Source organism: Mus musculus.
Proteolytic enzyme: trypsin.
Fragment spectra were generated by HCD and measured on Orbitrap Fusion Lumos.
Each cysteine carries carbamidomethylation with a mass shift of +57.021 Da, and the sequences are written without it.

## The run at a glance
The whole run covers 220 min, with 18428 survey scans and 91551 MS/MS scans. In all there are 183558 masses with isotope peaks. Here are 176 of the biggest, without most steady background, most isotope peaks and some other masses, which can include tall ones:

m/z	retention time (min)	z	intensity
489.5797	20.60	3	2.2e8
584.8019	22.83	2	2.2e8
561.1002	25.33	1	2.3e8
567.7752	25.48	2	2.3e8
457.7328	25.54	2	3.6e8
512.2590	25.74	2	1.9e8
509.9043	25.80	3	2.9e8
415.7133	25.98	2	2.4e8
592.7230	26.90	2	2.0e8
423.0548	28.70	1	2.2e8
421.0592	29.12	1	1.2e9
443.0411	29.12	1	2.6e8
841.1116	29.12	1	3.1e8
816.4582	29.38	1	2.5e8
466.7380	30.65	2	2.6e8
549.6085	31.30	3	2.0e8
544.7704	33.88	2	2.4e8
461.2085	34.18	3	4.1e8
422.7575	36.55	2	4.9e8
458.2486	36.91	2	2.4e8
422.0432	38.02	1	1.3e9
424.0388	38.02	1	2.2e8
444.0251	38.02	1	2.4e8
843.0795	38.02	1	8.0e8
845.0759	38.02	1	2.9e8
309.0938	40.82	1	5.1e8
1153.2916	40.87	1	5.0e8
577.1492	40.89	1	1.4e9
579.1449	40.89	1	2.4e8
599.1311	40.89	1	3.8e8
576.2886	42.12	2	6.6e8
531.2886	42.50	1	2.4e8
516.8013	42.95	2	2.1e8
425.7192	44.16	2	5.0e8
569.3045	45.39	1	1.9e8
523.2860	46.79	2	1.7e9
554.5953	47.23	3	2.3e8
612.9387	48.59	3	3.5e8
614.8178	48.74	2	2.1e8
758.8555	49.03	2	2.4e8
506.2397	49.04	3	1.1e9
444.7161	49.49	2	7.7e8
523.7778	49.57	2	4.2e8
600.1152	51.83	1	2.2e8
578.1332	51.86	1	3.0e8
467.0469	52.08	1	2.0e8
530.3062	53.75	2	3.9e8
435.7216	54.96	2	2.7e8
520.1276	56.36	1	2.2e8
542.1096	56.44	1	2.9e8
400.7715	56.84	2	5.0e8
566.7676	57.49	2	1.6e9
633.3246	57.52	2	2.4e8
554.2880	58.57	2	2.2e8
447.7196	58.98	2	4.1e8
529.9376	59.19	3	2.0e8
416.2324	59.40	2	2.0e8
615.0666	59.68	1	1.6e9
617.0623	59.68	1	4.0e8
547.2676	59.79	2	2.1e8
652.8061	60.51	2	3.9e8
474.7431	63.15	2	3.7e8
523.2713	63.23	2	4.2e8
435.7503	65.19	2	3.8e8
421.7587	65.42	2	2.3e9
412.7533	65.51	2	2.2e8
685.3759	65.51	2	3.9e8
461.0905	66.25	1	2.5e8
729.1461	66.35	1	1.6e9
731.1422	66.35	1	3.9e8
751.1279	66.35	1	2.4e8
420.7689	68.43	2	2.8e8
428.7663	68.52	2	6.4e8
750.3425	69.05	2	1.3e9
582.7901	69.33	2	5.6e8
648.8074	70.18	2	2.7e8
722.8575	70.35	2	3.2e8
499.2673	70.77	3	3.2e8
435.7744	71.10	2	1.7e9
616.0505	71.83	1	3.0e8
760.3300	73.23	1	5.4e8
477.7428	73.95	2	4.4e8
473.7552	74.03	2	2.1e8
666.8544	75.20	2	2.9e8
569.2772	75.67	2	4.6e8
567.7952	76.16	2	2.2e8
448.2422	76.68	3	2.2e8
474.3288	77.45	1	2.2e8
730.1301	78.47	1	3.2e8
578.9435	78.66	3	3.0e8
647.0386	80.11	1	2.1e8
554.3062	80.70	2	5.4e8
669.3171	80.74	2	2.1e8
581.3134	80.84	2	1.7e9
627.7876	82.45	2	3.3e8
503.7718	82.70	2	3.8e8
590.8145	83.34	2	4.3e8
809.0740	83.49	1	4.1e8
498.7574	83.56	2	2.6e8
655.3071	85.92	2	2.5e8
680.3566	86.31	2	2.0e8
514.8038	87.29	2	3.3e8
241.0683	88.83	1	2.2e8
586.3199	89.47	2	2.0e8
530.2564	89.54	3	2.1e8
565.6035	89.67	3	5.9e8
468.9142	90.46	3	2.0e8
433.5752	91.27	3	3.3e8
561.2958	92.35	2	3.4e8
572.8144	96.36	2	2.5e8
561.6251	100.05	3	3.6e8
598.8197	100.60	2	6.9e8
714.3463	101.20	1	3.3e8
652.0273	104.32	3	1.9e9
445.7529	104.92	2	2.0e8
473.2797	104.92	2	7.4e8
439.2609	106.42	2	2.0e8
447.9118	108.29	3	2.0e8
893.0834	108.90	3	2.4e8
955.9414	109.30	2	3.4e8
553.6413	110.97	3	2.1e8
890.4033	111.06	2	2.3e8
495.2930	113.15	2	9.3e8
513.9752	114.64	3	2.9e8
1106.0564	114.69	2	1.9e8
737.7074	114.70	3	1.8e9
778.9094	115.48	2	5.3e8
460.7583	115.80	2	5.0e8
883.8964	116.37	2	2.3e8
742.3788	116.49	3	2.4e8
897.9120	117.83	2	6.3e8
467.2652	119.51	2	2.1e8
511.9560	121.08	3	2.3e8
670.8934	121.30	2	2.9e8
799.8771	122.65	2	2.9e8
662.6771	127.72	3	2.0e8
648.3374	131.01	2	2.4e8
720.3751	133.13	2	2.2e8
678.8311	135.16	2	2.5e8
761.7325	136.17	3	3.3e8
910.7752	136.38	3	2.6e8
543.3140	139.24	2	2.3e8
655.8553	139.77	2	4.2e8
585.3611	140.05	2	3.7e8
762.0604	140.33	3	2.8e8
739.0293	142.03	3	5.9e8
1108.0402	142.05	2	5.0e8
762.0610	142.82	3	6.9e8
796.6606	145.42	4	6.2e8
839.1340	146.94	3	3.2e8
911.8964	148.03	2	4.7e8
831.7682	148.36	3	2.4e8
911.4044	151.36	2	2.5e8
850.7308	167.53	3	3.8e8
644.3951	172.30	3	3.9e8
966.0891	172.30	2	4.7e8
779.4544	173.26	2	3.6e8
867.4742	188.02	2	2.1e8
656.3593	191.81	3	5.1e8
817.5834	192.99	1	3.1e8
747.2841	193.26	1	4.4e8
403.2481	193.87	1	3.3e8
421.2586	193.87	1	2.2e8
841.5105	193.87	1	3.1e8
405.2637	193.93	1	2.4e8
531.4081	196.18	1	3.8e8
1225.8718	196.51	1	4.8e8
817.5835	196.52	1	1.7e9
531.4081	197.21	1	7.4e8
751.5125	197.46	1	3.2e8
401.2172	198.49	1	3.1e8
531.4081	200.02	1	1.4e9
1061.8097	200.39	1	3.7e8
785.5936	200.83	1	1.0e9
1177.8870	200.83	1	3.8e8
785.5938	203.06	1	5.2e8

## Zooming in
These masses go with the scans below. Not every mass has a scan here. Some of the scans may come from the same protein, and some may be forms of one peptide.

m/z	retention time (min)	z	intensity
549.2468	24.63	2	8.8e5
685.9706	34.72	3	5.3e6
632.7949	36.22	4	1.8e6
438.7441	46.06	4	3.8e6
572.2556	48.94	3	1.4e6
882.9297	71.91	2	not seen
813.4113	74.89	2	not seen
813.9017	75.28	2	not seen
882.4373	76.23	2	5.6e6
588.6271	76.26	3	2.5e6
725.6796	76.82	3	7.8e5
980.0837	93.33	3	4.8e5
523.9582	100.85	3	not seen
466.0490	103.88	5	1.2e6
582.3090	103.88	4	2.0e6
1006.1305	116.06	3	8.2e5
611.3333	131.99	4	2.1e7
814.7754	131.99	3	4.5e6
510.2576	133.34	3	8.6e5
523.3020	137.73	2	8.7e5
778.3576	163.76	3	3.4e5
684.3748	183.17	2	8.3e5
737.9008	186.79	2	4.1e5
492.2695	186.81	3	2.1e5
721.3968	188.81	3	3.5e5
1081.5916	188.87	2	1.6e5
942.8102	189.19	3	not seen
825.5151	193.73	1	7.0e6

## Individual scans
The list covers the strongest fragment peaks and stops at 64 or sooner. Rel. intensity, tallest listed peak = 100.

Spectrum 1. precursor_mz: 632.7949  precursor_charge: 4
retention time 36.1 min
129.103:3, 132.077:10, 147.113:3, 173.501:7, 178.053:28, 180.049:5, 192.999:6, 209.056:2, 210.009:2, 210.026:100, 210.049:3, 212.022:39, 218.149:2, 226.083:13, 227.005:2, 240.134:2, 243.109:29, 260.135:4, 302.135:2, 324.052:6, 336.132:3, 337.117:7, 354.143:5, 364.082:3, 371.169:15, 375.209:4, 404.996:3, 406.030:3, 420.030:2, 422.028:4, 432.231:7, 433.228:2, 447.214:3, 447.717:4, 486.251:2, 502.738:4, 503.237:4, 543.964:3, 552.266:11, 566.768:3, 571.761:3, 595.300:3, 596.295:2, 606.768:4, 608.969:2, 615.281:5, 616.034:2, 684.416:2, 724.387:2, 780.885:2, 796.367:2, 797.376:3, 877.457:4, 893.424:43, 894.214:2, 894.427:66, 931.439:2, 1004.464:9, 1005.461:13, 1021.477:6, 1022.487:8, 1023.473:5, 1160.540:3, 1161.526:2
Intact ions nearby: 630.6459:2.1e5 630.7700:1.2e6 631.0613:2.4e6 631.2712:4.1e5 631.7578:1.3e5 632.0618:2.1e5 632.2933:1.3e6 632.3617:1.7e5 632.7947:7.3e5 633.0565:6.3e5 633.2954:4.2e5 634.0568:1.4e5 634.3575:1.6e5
Marked peaks: no assignments
First choice: unassigned

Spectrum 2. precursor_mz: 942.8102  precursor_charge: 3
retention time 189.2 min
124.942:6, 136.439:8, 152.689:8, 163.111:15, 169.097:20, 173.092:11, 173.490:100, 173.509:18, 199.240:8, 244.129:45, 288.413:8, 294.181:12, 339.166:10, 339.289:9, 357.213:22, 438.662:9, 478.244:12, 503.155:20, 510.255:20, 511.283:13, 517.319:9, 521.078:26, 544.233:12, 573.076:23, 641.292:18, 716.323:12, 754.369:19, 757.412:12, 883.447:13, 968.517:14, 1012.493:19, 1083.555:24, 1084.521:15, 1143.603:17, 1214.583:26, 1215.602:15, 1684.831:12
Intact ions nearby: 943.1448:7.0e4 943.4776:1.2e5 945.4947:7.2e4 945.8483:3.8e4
Marked peaks:
- y2, 294.181
- y4, 510.255
- y5, 641.292
- y6, 754.369
- y8, 968.517
- y9, 1083.555
- y10, 1214.583
- b2, 173.092
- b3, 244.129
- b4, 357.213
- b8, 757.412
- b12, 1143.603
- y20-NH3^2+, 1084.521
- b10-H2O, 883.447
- b11-H2O, 1012.493
- PA internal, 169.097
First choice: TAAIITADGSEIPASTLMDTLLMTDFK (strong)
From: Calcium uniporter regulatory subunit MCUb, mitochondrial (Mcub, Q810S1)

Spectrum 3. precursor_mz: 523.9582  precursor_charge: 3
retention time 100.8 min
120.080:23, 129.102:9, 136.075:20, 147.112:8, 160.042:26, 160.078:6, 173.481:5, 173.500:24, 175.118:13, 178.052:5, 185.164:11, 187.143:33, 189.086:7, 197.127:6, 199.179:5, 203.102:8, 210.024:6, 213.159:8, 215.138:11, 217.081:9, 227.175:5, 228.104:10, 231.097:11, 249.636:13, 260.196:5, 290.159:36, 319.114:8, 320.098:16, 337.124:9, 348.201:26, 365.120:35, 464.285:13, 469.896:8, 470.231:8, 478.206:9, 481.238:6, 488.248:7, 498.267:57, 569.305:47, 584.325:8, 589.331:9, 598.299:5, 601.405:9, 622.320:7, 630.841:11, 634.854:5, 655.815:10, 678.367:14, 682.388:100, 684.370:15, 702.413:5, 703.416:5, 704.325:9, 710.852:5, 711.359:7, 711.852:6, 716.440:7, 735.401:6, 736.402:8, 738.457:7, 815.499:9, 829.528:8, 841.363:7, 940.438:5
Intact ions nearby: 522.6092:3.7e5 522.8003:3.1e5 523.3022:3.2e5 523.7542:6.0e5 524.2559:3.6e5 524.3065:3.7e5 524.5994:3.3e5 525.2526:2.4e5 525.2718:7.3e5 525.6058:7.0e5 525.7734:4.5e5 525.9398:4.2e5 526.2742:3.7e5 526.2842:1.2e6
Marked peaks:
- y1, 175.118
- y5, 601.405
- y6, 738.457
- y11^2+, 584.325
- y12^2+, 634.854
- y13^2+, 678.367
- b2, 215.138
- b2-H2O, 197.127
- a2, 187.143
First choice: TLSTGGSDLHSILIR (strong)
From: WD repeat- and FYVE domain-containing protein 4 (Wdfy4, E9Q2M9)

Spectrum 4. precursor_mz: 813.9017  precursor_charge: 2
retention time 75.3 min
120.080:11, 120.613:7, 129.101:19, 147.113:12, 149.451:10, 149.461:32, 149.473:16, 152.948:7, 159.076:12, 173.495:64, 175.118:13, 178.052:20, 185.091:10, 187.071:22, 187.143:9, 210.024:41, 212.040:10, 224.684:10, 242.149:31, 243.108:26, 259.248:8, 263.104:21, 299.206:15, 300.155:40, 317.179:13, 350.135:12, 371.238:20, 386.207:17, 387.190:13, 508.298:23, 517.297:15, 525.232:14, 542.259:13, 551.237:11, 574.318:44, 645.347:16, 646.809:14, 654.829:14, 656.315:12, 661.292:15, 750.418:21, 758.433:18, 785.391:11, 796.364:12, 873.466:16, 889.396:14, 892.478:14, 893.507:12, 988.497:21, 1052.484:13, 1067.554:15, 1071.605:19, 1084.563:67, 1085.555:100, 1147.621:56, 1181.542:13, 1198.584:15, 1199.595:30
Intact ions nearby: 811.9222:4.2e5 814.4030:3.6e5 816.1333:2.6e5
Marked peaks:
- y1, 147.113
- y4, 517.297
- y5, 645.347
- y6, 758.433
- y7, 873.466
- y8, 988.497
- y9, 1085.555
- y10, 1199.595
- b2, 187.071
- b3, 300.155
- b5, 542.259
- y1-H2O, 129.101
- y3-H2O, 386.207
- y3-NH3, 387.190
- y9-H2O, 1067.554
- b5-NH3, 525.232
- a2, 159.076
First choice: DAIQNPN[Deamidated]DIQLQEK (strong)
From: CYFIP-related Rac1 interactor A (Cyria, Q8BHZ0)

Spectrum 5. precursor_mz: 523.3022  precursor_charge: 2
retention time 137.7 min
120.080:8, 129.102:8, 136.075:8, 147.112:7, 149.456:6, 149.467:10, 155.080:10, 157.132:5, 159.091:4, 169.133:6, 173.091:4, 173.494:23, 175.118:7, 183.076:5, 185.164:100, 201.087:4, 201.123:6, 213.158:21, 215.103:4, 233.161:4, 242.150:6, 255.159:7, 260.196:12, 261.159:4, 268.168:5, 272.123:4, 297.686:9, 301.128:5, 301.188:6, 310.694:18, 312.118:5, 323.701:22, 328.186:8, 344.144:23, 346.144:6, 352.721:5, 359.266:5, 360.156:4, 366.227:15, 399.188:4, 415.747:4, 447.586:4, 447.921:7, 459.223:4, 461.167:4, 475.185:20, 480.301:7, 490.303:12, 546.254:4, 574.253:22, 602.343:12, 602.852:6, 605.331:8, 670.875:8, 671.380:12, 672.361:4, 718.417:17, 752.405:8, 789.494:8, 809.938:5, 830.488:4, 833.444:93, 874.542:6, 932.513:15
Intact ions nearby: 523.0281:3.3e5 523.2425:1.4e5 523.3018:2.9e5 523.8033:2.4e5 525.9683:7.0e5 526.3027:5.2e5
Marked peaks:
- y1, 147.112
- y2, 260.196
- y3, 359.266
- y4, 490.303
- y5, 605.331
- y6, 718.417
- y7, 833.444
- y8, 932.513
- b2, 213.158
- b3, 328.186
- y1-H2O, 129.102
- a2, 185.164
- VD internal, 215.103
- DLD internal, 344.144
- DMV internal, 346.144
- LDM internal, 360.156
- LDMV internal, 459.223
- DLDM internal, 475.185
First choice: LVDLDMVLK (very strong)
From: Aldehyde dehydrogenase, mitochondrial (Aldh2, P47738)

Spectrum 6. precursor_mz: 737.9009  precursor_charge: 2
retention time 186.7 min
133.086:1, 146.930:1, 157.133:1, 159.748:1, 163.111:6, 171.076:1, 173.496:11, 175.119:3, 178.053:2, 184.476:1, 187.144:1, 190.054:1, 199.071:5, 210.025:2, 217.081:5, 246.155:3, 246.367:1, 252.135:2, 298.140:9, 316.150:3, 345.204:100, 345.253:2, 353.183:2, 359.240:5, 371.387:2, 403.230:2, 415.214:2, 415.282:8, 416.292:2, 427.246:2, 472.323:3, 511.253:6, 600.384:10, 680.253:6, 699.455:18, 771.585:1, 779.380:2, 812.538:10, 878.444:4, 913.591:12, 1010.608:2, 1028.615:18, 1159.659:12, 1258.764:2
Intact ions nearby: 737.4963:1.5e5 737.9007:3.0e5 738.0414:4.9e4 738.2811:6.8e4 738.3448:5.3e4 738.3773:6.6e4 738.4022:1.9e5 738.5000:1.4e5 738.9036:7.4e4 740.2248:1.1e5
Marked peaks:
- y1, 175.119
- y2, 246.155
- y3, 359.240
- y4, 472.323
- y5, 600.384
- y6, 699.455
- y7, 812.538
- y8, 913.591
- y9, 1028.615
- y10, 1159.659
- b2, 217.081
- b3, 316.150
- y9-H2O, 1010.608
- b2-H2O, 199.071
- b3-H2O, 298.140
First choice: ESVMDTLVQILAR (very strong)
From: Deoxyribonuclease-1-like 1 (Dnase1l1, Q9D7J6)

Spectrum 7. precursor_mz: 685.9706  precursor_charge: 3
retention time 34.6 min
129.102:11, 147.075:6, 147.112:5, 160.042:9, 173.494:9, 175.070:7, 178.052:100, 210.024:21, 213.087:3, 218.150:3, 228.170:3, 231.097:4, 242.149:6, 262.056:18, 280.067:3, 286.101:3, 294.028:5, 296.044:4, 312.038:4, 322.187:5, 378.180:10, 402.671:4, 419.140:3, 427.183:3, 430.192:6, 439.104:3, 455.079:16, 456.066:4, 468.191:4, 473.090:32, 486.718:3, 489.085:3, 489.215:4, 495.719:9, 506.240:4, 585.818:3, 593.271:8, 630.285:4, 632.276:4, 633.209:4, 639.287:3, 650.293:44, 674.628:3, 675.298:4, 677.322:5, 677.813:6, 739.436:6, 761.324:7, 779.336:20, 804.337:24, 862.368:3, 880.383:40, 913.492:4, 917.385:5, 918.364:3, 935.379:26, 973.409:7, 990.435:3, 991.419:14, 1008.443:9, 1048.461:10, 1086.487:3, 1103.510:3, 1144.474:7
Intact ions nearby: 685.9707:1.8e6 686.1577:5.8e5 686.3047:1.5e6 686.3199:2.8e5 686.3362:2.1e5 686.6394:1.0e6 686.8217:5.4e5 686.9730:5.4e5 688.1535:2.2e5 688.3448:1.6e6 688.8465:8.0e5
Marked peaks:
- y1, 147.112
- y2, 218.150
- y3, 378.180
- y4, 506.240
- y5, 593.271
- y6, 650.293
- y7, 779.336
- y8, 880.383
- y9, 1008.443
- b2, 175.070
- b4, 419.140
- b6, 675.298
- b7, 804.337
- b7^2+, 402.671
- b8, 935.379
- b8^2+, 468.191
- b9, 1048.461
- b11^2+, 639.287
- y1-H2O, 129.102
- y4-NH3, 489.215
- y6-H2O, 632.276
- y7-H2O, 761.324
- y8-H2O, 862.368
- y9-H2O, 990.435
- y9-NH3, 991.419
- y9-H2O^2+, 495.719
- y10-H2O, 1103.510
- b3-H2O, 286.101
- b11-H2O^2+, 630.285
- a2, 147.075
- TE-H2O internal, 213.087
- TE internal, 231.097
- LQ internal, 242.149
First choice: SSEDKQEMLQTEGSQCAK (very strong)
From: V-type proton ATPase subunit H (Atp6v1h, Q8BVE3)

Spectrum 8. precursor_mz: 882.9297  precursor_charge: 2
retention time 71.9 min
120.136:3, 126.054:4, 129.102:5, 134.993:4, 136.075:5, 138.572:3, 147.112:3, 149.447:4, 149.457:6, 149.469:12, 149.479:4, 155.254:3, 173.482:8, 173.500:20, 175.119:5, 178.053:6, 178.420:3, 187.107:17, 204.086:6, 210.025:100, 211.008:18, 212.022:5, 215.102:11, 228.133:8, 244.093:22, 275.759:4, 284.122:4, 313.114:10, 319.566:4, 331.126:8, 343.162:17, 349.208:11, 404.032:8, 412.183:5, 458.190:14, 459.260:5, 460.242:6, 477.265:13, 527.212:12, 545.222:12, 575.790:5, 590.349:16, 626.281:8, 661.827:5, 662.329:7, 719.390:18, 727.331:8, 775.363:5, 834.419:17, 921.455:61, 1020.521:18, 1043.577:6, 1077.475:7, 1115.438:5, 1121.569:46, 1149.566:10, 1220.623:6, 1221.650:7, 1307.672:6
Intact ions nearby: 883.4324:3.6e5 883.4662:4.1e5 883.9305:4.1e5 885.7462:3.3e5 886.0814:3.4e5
Marked peaks:
- y1, 147.112
- y3, 349.208
- y4, 477.265
- y5, 590.349
- y6, 719.390
- y7, 834.419
- y8, 921.455
- y9, 1020.521
- y10, 1121.569
- y11, 1220.623
- y12, 1307.672
- b2, 215.102
- b3, 343.162
- b4, 458.190
- b5, 545.222
- y1-H2O, 129.102
- y4-H2O, 459.260
- y4-NH3, 460.242
- b5-H2O, 527.212
- b6-H2O, 626.281
- b7-H2O, 727.331
- a2, 187.107
- VQ internal, 228.133
- QD internal, 244.093
- QDS-H2O internal, 313.114
- QDS internal, 331.126
First choice: DVQDSVTVSN[Deamidated]EIQTTK (very strong)
From: a variant or close relative of F-actin-capping protein subunit alpha-1 (Capza1, P47753)

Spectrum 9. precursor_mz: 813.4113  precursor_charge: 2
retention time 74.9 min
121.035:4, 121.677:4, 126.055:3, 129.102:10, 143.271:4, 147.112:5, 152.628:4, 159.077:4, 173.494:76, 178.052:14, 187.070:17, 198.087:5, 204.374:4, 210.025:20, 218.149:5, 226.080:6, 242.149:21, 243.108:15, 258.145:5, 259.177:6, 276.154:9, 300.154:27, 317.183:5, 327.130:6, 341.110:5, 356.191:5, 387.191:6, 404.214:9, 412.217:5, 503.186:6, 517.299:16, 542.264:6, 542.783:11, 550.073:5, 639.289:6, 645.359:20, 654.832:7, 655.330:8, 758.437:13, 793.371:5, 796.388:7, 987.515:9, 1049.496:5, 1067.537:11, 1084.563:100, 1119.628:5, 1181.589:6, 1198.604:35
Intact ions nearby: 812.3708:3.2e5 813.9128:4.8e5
Against scan 4, this peptide measures about 0.98 Da lighter. Recurring here: that scan's b2, b3, b5, y1, y4, y5 and y6. Shifted by that mass: scan 4's y8 to 987.515, y9 to 1084.563, y10 to 1198.604.
Marked peaks:
- y1, 147.112
- y2, 276.154
- y3, 404.214
- y4, 517.299
- y5, 645.359
- y6, 758.437
- y8, 987.515
- y9, 1084.563
- y9^2+, 542.783
- y10, 1198.604
- b2, 187.070
- b3, 300.154
- b5, 542.264
- y1-H2O, 129.102
- y2-H2O, 258.145
- y3-NH3, 387.191
- y9-NH3, 1067.537
- y10-NH3, 1181.589
- y11-H2O^2+, 654.832
- y11-NH3^2+, 655.330
- a2, 159.077
- IQ internal, 242.149
- QN internal, 243.108
- PND internal, 327.130
- IQN internal, 356.191
First choice: DAIQNPNDIQLQEK (very strong)
From: CYFIP-related Rac1 interactor A (Cyria, Q8BHZ0)

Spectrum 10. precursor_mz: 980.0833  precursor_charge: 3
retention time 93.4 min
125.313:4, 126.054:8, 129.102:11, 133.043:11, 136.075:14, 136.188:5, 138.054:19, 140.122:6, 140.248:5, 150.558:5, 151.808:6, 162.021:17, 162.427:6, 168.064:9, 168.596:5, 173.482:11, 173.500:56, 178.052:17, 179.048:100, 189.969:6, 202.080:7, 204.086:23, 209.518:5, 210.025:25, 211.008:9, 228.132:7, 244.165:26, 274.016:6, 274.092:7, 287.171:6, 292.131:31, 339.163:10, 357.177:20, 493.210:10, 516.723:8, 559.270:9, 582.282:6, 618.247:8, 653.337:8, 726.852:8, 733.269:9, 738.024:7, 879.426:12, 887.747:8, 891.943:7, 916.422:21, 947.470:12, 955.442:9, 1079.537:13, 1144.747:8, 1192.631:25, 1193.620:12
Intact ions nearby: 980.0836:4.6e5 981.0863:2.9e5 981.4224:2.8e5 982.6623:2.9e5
Marked peaks:
- y1, 179.048
- y2, 292.131
- y5, 493.210
- b4, 357.177
- b6, 582.282
- b7, 653.337
- b20^2+, 955.442
- b4-H2O, 339.163
- a3, 228.132
- SGG internal, 202.080
- C(cam) immonium, 133.043
- Y immonium, 136.075
First choice: SPATPQAKPDGAAGMAAEEEEDEYSGGLC (strong)
From: Gamma-soluble NSF attachment protein (Napg, Q9CWZ7)

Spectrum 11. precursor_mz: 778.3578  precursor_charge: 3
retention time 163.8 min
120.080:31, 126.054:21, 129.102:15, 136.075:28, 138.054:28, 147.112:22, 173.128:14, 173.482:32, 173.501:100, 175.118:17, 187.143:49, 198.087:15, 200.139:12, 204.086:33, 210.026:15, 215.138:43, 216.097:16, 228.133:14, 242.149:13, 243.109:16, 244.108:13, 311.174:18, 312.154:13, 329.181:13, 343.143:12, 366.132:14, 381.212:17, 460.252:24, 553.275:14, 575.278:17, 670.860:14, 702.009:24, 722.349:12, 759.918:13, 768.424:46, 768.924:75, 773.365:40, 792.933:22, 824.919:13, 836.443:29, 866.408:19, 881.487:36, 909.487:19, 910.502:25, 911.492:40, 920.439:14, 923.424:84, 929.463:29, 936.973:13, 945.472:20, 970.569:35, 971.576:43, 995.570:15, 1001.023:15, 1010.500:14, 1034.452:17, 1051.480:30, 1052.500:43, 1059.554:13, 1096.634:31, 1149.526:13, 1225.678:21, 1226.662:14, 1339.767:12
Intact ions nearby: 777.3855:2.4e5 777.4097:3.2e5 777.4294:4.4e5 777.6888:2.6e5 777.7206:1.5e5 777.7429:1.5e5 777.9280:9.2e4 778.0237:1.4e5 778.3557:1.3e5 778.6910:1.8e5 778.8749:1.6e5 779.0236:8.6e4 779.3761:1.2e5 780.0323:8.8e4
Marked peaks:
- y1, 175.118
- y4, 460.252
- y5, 575.278
- y6, 722.349
- y8, 866.408
- y9, 923.424
- y10, 1051.480
- b7, 773.365
- b8, 920.439
- y10-NH3, 1034.452
- F immonium, 120.080
First choice: MPPFTQAFCSLQGGSFDVADR isolated at M+2 (strong)
From: WD repeat- and FYVE domain-containing protein 4 (Wdfy4, E9Q2M9)

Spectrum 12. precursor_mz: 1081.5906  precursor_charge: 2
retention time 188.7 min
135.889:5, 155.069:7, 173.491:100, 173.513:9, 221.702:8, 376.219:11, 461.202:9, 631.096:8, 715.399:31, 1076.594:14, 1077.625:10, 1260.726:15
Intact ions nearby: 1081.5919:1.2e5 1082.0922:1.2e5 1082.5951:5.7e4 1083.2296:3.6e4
Marked peaks:
- y3, 376.219
- y6, 715.399
- y9, 1076.594
- y11, 1260.726
- b4, 461.202
First choice: TPDFLQTVAIITFPLETQK (strong)
From: WD repeat- and FYVE domain-containing protein 4 (Wdfy4, E9Q2M9)

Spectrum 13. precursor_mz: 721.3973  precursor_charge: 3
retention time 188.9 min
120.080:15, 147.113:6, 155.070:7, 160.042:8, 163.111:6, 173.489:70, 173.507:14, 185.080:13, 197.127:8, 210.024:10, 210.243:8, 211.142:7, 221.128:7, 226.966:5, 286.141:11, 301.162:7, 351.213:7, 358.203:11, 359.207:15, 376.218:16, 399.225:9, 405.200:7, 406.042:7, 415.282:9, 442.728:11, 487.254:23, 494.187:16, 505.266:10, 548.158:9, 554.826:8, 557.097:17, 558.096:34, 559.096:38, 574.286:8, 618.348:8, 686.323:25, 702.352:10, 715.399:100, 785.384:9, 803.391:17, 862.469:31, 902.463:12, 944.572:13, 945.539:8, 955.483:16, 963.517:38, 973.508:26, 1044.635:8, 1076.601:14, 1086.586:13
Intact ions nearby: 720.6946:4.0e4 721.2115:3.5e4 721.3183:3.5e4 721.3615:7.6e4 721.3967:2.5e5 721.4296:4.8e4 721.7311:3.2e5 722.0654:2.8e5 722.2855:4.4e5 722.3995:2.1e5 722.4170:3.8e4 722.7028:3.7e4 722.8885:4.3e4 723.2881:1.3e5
Same neutral mass as scan 12, in a different charge state and at about the same time. The peaks in common include scan 12's y3, y6 and y9.
Marked peaks:
- y1, 147.113
- y3, 376.218
- y4, 505.266
- y5, 618.348
- y6, 715.399
- y6^2+, 358.203
- y7, 862.469
- y8, 963.517
- y9, 1076.601
- b5, 574.286
- b6, 702.352
- b7, 803.391
- b8, 902.463
- b9, 973.508
- b10, 1086.586
- y4-H2O, 487.254
- y5-NH3^2+, 301.162
- b7-H2O, 785.384
- b9-H2O, 955.483
- a3, 286.141
- F immonium, 120.080
First choice: TPDFLQTVAIITFPLETQK (very strong)
From: WD repeat- and FYVE domain-containing protein 4 (Wdfy4, E9Q2M9)

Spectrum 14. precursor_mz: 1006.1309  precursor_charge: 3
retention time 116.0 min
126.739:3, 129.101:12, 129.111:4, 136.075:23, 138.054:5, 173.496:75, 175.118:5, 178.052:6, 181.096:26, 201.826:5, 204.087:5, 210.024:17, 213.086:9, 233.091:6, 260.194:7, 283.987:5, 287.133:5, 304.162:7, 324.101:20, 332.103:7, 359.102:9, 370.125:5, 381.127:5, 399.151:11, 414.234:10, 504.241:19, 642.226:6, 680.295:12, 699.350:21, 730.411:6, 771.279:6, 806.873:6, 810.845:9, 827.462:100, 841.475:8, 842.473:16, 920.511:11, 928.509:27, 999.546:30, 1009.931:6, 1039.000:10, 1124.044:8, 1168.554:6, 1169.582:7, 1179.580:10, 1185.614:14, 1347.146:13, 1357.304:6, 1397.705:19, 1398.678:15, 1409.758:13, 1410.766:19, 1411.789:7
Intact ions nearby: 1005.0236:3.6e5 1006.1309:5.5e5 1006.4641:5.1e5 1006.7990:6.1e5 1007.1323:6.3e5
Marked peaks:
- y1, 175.118
- y2, 304.162
- y4, 504.241
- y6, 730.411
- y7, 827.462
- y7^2+, 414.234
- y8, 928.509
- y9, 999.546
- y11, 1185.614
- y13, 1397.705
- y13^2+, 699.350
- y19^2+, 1039.000
- y21^2+, 1124.044
- y25^2+, 1347.146
- b2, 324.101
- b3, 381.127
- b5, 642.226
- y2-NH3, 287.133
- y22-NH3^2+, 1179.580
- DP internal, 213.086
- CGN internal, 332.103
- GEDP internal, 399.151
- Y immonium, 136.075
First choice: YCGNFQAVHLQGEDPDGEATPLIAEER (very strong)
From: WD repeat- and FYVE domain-containing protein 4 (Wdfy4, E9Q2M9)

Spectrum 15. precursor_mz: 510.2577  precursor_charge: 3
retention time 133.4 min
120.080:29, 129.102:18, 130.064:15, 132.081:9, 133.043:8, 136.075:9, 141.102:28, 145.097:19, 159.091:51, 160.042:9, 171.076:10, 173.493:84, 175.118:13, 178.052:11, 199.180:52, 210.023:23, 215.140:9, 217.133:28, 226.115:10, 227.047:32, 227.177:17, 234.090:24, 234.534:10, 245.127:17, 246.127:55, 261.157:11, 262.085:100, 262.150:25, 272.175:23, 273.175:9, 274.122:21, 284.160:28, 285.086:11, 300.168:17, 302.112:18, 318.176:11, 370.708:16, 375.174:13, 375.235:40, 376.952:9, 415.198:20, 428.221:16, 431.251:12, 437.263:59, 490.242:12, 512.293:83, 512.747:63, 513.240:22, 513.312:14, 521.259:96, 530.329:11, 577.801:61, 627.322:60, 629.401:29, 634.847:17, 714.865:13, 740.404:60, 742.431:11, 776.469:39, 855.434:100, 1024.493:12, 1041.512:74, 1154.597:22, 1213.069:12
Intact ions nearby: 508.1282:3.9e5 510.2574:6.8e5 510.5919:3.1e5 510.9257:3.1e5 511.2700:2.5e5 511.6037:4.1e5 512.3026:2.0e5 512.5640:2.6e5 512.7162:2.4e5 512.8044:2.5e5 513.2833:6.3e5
Marked peaks:
- y1, 175.118
- y2, 262.150
- y3, 375.235
- y4, 512.293
- y5, 627.322
- y6, 740.404
- y6^2+, 370.708
- y7, 855.434
- y7^2+, 428.221
- y8, 1041.512
- y8^2+, 521.259
- y9, 1154.597
- y9^2+, 577.801
- b2, 262.085
- b3, 375.174
- y2-NH3, 245.127
- y8-NH3, 1024.493
- y8-NH3^2+, 512.747
- a2, 234.090
- IL-CO internal, 199.180
- IL internal, 227.177
- CI-CO internal, 246.127
- LW-CO internal, 272.175
- CI internal, 274.122
- LW internal, 300.168
- WD internal, 302.112
- LWD internal, 415.198
- C(cam) immonium, 133.043
- W immonium, 159.091
First choice: TCILWDLDHLSR (very strong)
From: WD repeat- and FYVE domain-containing protein 4 (Wdfy4, E9Q2M9)

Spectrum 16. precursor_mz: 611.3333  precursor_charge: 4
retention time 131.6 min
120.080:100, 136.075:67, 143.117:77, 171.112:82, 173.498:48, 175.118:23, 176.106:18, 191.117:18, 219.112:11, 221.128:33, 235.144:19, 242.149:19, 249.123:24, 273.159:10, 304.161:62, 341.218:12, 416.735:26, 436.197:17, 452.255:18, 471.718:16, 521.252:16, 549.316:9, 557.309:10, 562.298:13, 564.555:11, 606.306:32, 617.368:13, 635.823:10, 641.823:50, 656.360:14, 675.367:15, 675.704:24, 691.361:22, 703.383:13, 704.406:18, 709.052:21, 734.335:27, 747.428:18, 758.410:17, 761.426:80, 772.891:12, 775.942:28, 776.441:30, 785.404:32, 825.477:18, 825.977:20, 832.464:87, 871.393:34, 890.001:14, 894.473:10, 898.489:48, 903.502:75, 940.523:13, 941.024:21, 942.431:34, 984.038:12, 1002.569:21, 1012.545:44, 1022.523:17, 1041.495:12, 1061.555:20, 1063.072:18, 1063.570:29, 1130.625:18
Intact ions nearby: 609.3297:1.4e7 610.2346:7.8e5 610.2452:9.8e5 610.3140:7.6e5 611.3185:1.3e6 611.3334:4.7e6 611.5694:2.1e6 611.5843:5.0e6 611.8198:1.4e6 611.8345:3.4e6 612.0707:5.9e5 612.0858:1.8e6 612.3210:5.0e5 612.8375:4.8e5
Marked peaks:
- y1, 175.118
- y5, 617.368
- y6, 704.406
- y7, 761.426
- y8, 832.464
- y8^2+, 416.735
- y9, 903.502
- y9^2+, 452.255
- y10, 1002.569
- y11, 1130.625
- y14^2+, 747.428
- y15^2+, 775.942
- y16^2+, 825.477
- y17^2+, 890.001
- y18^2+, 940.523
- y19^2+, 984.038
- y19^3+, 656.360
- y20^2+, 1012.545
- y20^3+, 675.367
- y21^2+, 1063.072
- y21^3+, 709.052
- b2, 171.112
- y11-NH3^2+, 557.309
- b22-H2O^2+, 1061.555
- a2, 143.117
- AF-CO internal, 191.117
- AF internal, 219.112
- FT-CO internal, 221.128
- IQ internal, 242.149
- FT internal, 249.123
- IQV internal, 341.218
- F immonium, 120.080
- y20^3+ 13C, 675.704
- y15^2+ 13C, 776.441
- y16^2+ 13C, 825.977
- y18^2+ 13C, 941.024
- y21^2+ 13C, 1063.570
First choice: VAFTGSTEVGHLIQVAAGSSNLKR (very strong)
From: Aldehyde dehydrogenase, mitochondrial (Aldh2, P47738)

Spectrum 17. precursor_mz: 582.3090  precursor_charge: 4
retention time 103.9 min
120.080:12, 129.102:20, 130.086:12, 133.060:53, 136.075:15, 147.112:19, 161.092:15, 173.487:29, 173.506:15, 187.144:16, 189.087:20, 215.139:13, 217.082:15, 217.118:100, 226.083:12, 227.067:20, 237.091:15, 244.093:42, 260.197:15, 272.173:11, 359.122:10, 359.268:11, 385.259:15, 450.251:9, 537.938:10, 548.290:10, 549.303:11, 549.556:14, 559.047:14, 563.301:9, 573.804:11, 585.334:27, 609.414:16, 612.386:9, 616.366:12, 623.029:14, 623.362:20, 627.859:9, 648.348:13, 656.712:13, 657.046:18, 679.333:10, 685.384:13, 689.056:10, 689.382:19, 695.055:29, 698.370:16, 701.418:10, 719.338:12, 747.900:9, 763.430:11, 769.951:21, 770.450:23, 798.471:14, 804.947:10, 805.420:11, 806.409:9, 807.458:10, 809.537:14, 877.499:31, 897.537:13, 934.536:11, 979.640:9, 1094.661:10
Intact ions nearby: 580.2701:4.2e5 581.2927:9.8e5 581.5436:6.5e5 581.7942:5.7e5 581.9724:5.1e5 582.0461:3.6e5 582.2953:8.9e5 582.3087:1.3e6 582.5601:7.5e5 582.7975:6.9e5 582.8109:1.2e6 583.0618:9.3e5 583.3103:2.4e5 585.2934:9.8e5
Marked peaks:
- y1, 147.112
- y2, 260.197
- y3, 359.268
- y5, 609.414
- y7, 809.537
- y9, 979.640
- y10, 1094.661
- y11^2+, 616.366
- y13^2+, 701.418
- y14^2+, 769.951
- y16^2+, 877.499
- y16^3+, 585.334
- y17^3+, 623.029
- y18^3+, 656.712
- y19^3+, 695.055
- b2, 244.093
- b3, 359.122
- y1-H2O, 129.102
- y1-NH3, 130.086
- b2-H2O, 226.083
- b2-NH3, 227.067
- y17^3+ 13C, 623.362
- y18^3+ 13C, 657.046
- y14^2+ 13C, 770.450
First choice: DQDTLSQHGIHDGLTVHLVIK (very strong)
From: Ubiquilin-1 (Ubqln1, Q8R317)

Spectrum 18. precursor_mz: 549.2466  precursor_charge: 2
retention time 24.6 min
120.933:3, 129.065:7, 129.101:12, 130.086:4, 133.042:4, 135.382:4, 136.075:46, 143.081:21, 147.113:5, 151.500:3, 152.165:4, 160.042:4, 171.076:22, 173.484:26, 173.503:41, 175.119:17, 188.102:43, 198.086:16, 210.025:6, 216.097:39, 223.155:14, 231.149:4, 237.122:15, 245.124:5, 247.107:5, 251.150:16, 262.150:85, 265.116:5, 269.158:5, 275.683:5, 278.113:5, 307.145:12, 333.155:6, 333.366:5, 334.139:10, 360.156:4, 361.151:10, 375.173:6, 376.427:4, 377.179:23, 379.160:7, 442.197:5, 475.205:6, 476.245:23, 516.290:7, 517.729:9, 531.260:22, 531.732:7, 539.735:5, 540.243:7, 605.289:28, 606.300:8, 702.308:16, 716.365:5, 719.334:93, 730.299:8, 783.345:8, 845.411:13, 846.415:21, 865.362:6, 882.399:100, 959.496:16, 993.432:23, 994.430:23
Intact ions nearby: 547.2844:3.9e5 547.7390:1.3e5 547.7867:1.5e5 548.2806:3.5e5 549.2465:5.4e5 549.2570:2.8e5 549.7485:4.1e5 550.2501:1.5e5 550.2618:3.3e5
Marked peaks:
- y1, 175.119
- y2, 262.150
- y3, 377.179
- y4, 476.245
- y5, 605.289
- y6, 719.334
- y7, 882.399
- b2, 216.097
- b3, 379.160
- y2-NH3, 245.124
- y6-NH3, 702.308
- y7-NH3, 865.362
- b2-H2O, 198.086
- b3-H2O, 361.151
- a2, 188.102
- prec-H2O^2+, 540.243
- TY-CO internal, 237.122
- TY-H2O internal, 247.107
- TY internal, 265.116
- YN internal, 278.113
- Y immonium, 136.075
First choice: NTYNEVDSR (very strong)
From: WD repeat- and FYVE domain-containing protein 4 (Wdfy4, E9Q2M9)

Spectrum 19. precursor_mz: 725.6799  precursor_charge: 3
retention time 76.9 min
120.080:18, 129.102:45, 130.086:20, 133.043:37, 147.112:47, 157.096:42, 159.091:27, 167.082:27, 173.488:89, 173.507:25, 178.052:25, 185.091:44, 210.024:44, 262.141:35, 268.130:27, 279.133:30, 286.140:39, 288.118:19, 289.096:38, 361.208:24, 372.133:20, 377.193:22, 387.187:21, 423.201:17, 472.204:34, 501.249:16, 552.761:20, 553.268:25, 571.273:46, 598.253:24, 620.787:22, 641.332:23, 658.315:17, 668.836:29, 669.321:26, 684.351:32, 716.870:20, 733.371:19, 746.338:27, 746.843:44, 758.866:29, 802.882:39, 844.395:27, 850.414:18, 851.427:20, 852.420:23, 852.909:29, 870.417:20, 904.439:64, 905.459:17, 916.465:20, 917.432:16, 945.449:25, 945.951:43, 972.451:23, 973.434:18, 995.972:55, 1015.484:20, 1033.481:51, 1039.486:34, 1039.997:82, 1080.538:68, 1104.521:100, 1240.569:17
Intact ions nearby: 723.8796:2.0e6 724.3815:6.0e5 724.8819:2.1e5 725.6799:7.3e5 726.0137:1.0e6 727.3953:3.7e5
Marked peaks:
- y1, 147.112
- y2, 262.141
- y3, 361.208
- y6, 733.371
- y8, 904.439
- y9, 1033.481
- y10, 1104.521
- y10^2+, 552.761
- y13^2+, 746.338
- y14^2+, 802.882
- y15^2+, 852.420
- y17^2+, 945.449
- y18^2+, 995.972
- y19^2+, 1039.486
- b2, 185.091
- b3, 286.140
- b5, 472.204
- b6, 571.273
- b7, 684.351
- b8, 844.395
- b9, 972.451
- b16^2+, 850.414
- y1-H2O, 129.102
- y1-NH3, 130.086
- y9-H2O, 1015.484
- b2-H2O, 167.082
- b3-H2O, 268.130
- b6-H2O, 553.268
- a2, 157.096
- TGE internal, 288.118
- CQ internal, 289.096
- TGEV internal, 387.187
- VICQ internal, 501.249
- C(cam) immonium, 133.043
- y13^2+ 13C, 746.843
- y17^2+ 13C, 945.951
- y19^2+ 13C, 1039.997
First choice: PSTGEVICQVAEGNKEDVDK (very strong)
From: Aldehyde dehydrogenase, mitochondrial (Aldh2, P47738)

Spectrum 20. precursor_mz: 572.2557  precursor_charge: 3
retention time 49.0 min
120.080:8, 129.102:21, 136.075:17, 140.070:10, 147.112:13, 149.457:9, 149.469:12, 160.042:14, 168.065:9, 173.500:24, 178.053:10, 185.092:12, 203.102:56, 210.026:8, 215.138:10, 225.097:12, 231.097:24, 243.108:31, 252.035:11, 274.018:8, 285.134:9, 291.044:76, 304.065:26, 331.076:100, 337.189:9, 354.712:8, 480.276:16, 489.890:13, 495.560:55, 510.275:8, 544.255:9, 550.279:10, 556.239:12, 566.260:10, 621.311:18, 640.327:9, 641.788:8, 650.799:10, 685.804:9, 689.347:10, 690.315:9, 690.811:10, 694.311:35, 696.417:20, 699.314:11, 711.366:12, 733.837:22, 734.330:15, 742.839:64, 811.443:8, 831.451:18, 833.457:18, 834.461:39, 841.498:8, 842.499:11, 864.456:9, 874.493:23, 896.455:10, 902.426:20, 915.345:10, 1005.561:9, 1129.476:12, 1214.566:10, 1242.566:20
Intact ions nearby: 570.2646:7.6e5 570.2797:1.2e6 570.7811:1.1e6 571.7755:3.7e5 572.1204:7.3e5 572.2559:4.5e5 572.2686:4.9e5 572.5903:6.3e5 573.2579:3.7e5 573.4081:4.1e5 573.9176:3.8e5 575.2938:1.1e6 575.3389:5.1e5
Marked peaks: no assignments
First choice: none found

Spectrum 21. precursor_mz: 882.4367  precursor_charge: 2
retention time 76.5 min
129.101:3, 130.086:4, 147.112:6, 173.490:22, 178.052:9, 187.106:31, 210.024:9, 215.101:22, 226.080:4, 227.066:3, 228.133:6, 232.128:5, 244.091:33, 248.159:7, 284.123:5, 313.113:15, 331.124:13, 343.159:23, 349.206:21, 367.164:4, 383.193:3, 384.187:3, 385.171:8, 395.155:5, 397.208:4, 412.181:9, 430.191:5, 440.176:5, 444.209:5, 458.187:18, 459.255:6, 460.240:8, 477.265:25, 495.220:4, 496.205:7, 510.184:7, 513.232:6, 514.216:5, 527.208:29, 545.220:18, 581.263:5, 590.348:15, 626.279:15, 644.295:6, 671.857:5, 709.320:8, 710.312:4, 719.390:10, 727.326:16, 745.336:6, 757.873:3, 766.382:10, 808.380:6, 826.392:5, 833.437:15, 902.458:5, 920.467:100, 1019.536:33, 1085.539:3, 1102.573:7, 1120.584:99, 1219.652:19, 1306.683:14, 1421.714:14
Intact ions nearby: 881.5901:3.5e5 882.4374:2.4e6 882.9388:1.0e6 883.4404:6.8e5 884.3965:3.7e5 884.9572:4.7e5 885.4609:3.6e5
Compared with scan 8, this peptide measures about 0.99 Da lighter. The peaks in common include that scan's b3, b4, b5, y1, y3, y4, y5 and y6. Shifted by that mass: scan 8's y7 to 833.437, y8 to 920.467, y9 to 1019.536, y10 to 1120.584, y11 to 1219.652.
Marked peaks:
- y1, 147.112
- y2, 248.159
- y3, 349.206
- y4, 477.265
- y5, 590.348
- y6, 719.390
- y7, 833.437
- y8, 920.467
- y9, 1019.536
- y10, 1120.584
- y11, 1219.652
- y12, 1306.683
- y13, 1421.714
- b2, 215.101
- b3, 343.159
- b4, 458.187
- b5, 545.220
- b6, 644.295
- b7, 745.336
- y1-H2O, 129.101
- y1-NH3, 130.086
- y4-H2O, 459.255
- y4-NH3, 460.240
- y8-H2O, 902.458
- y10-H2O, 1102.573
- y14-H2O^2+, 766.382
- b4-H2O, 440.176
- b5-H2O, 527.208
- b6-H2O, 626.279
- b7-H2O, 727.326
- b8-H2O, 826.392
- a2, 187.106
- a4, 430.191
- VQ internal, 228.133
- QD internal, 244.091
- QDS-H2O internal, 313.113
- QDS internal, 331.124
- SNEI internal, 444.209
First choice: DVQDSVTVSNEIQTTK (very strong)
From: a variant or close relative of F-actin-capping protein subunit alpha-1 (Capza1, P47753)

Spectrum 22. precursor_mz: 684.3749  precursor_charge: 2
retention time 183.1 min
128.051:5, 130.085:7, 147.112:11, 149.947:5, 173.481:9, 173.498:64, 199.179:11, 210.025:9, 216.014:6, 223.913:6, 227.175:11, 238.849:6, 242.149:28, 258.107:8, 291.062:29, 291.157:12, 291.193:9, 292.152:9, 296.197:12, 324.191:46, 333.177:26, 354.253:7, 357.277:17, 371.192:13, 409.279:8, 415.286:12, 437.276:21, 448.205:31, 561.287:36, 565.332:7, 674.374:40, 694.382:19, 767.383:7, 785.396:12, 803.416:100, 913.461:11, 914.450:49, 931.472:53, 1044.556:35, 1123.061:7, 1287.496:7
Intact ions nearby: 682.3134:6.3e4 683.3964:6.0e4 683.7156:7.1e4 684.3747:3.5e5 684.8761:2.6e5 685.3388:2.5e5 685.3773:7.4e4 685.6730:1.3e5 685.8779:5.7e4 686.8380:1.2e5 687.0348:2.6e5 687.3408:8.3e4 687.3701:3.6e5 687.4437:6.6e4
Marked peaks:
- y1, 147.112
- y3, 333.177
- y4, 448.205
- y5, 561.287
- y6, 674.374
- y7, 803.416
- y8, 931.472
- y9, 1044.556
- b3, 324.191
- b4, 437.276
- b5, 565.332
- b6, 694.382
- y1-NH3, 130.085
- y7-H2O, 785.396
- y8-H2O, 913.461
- y8-NH3, 914.450
- a3, 296.197
- a4, 409.279
- IL-CO internal, 199.179
- IL internal, 227.175
- LQ internal, 242.149
- QE internal, 258.107
- LQE internal, 371.192
First choice: [Gln->pyro-Glu]-QVILQELLDGEK (very strong)
From: WD repeat- and FYVE domain-containing protein 4 (Wdfy4, E9Q2M9)

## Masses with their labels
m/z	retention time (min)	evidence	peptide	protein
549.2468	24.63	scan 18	NTYNEVDSR	Wdfy4
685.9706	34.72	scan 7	SSEDKQEMLQTEGSQCAK	Atp6v1h
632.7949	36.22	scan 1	no label	-
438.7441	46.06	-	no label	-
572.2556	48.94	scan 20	no label	-
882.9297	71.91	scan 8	DVQDSVTVSN[Deamidated]EIQTTK	a variant or close relative of Capza1
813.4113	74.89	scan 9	DAIQNPNDIQLQEK	Cyria
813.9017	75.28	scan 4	DAIQNPN[Deamidated]DIQLQEK	Cyria
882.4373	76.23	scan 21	DVQDSVTVSNEIQTTK	a variant or close relative of Capza1
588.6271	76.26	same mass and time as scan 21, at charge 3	DVQDSVTVSNEIQTTK	a variant or close relative of Capza1
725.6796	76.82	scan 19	PSTGEVICQVAEGNKEDVDK	Aldh2
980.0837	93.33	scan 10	SPATPQAKPDGAAGMAAEEEEDEYSGGLC	Napg
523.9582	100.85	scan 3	TLSTGGSDLHSILIR	Wdfy4
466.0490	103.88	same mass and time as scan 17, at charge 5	DQDTLSQHGIHDGLTVHLVIK	Ubqln1
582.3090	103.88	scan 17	DQDTLSQHGIHDGLTVHLVIK	Ubqln1
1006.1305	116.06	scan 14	YCGNFQAVHLQGEDPDGEATPLIAEER	Wdfy4
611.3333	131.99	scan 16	VAFTGSTEVGHLIQVAAGSSNLKR	Aldh2
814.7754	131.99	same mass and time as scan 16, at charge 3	VAFTGSTEVGHLIQVAAGSSNLKR	Aldh2
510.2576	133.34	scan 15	TCILWDLDHLSR	Wdfy4
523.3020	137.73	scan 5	LVDLDMVLK	Aldh2
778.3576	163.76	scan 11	MPPFTQAFCSLQGGSFDVADR isolated at M+2	Wdfy4
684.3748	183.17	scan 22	[Gln->pyro-Glu]-QVILQELLDGEK	Wdfy4
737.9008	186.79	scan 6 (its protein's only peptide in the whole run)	ESVMDTLVQILAR	Dnase1l1 (rests on one peptide)
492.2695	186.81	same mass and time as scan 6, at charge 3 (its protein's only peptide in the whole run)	ESVMDTLVQILAR	Dnase1l1 (rests on one peptide)
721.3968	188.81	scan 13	TPDFLQTVAIITFPLETQK	Wdfy4
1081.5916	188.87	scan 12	TPDFLQTVAIITFPLETQK	Wdfy4
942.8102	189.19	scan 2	TAAIITADGSEIPASTLMDTLLMTDFK	Mcub
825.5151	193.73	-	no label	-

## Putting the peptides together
- Scans 3, 11, 12, 13, 14, 15, 18 and 22: 7 peptides of WD repeat- and FYVE domain-containing protein 4 (Wdfy4, E9Q2M9). These scans cover residues 892-906, 1252-1278, 1298-1306, 1810-1828, 2376-2387, 2646-2666 and 3004-3015 of its 3183 residues.
- Scans 5, 16 and 19: 3 peptides of Aldehyde dehydrogenase, mitochondrial (Aldh2, P47738). These scans cover residues 61-80, 138-146 and 260-283 of its 519 residues.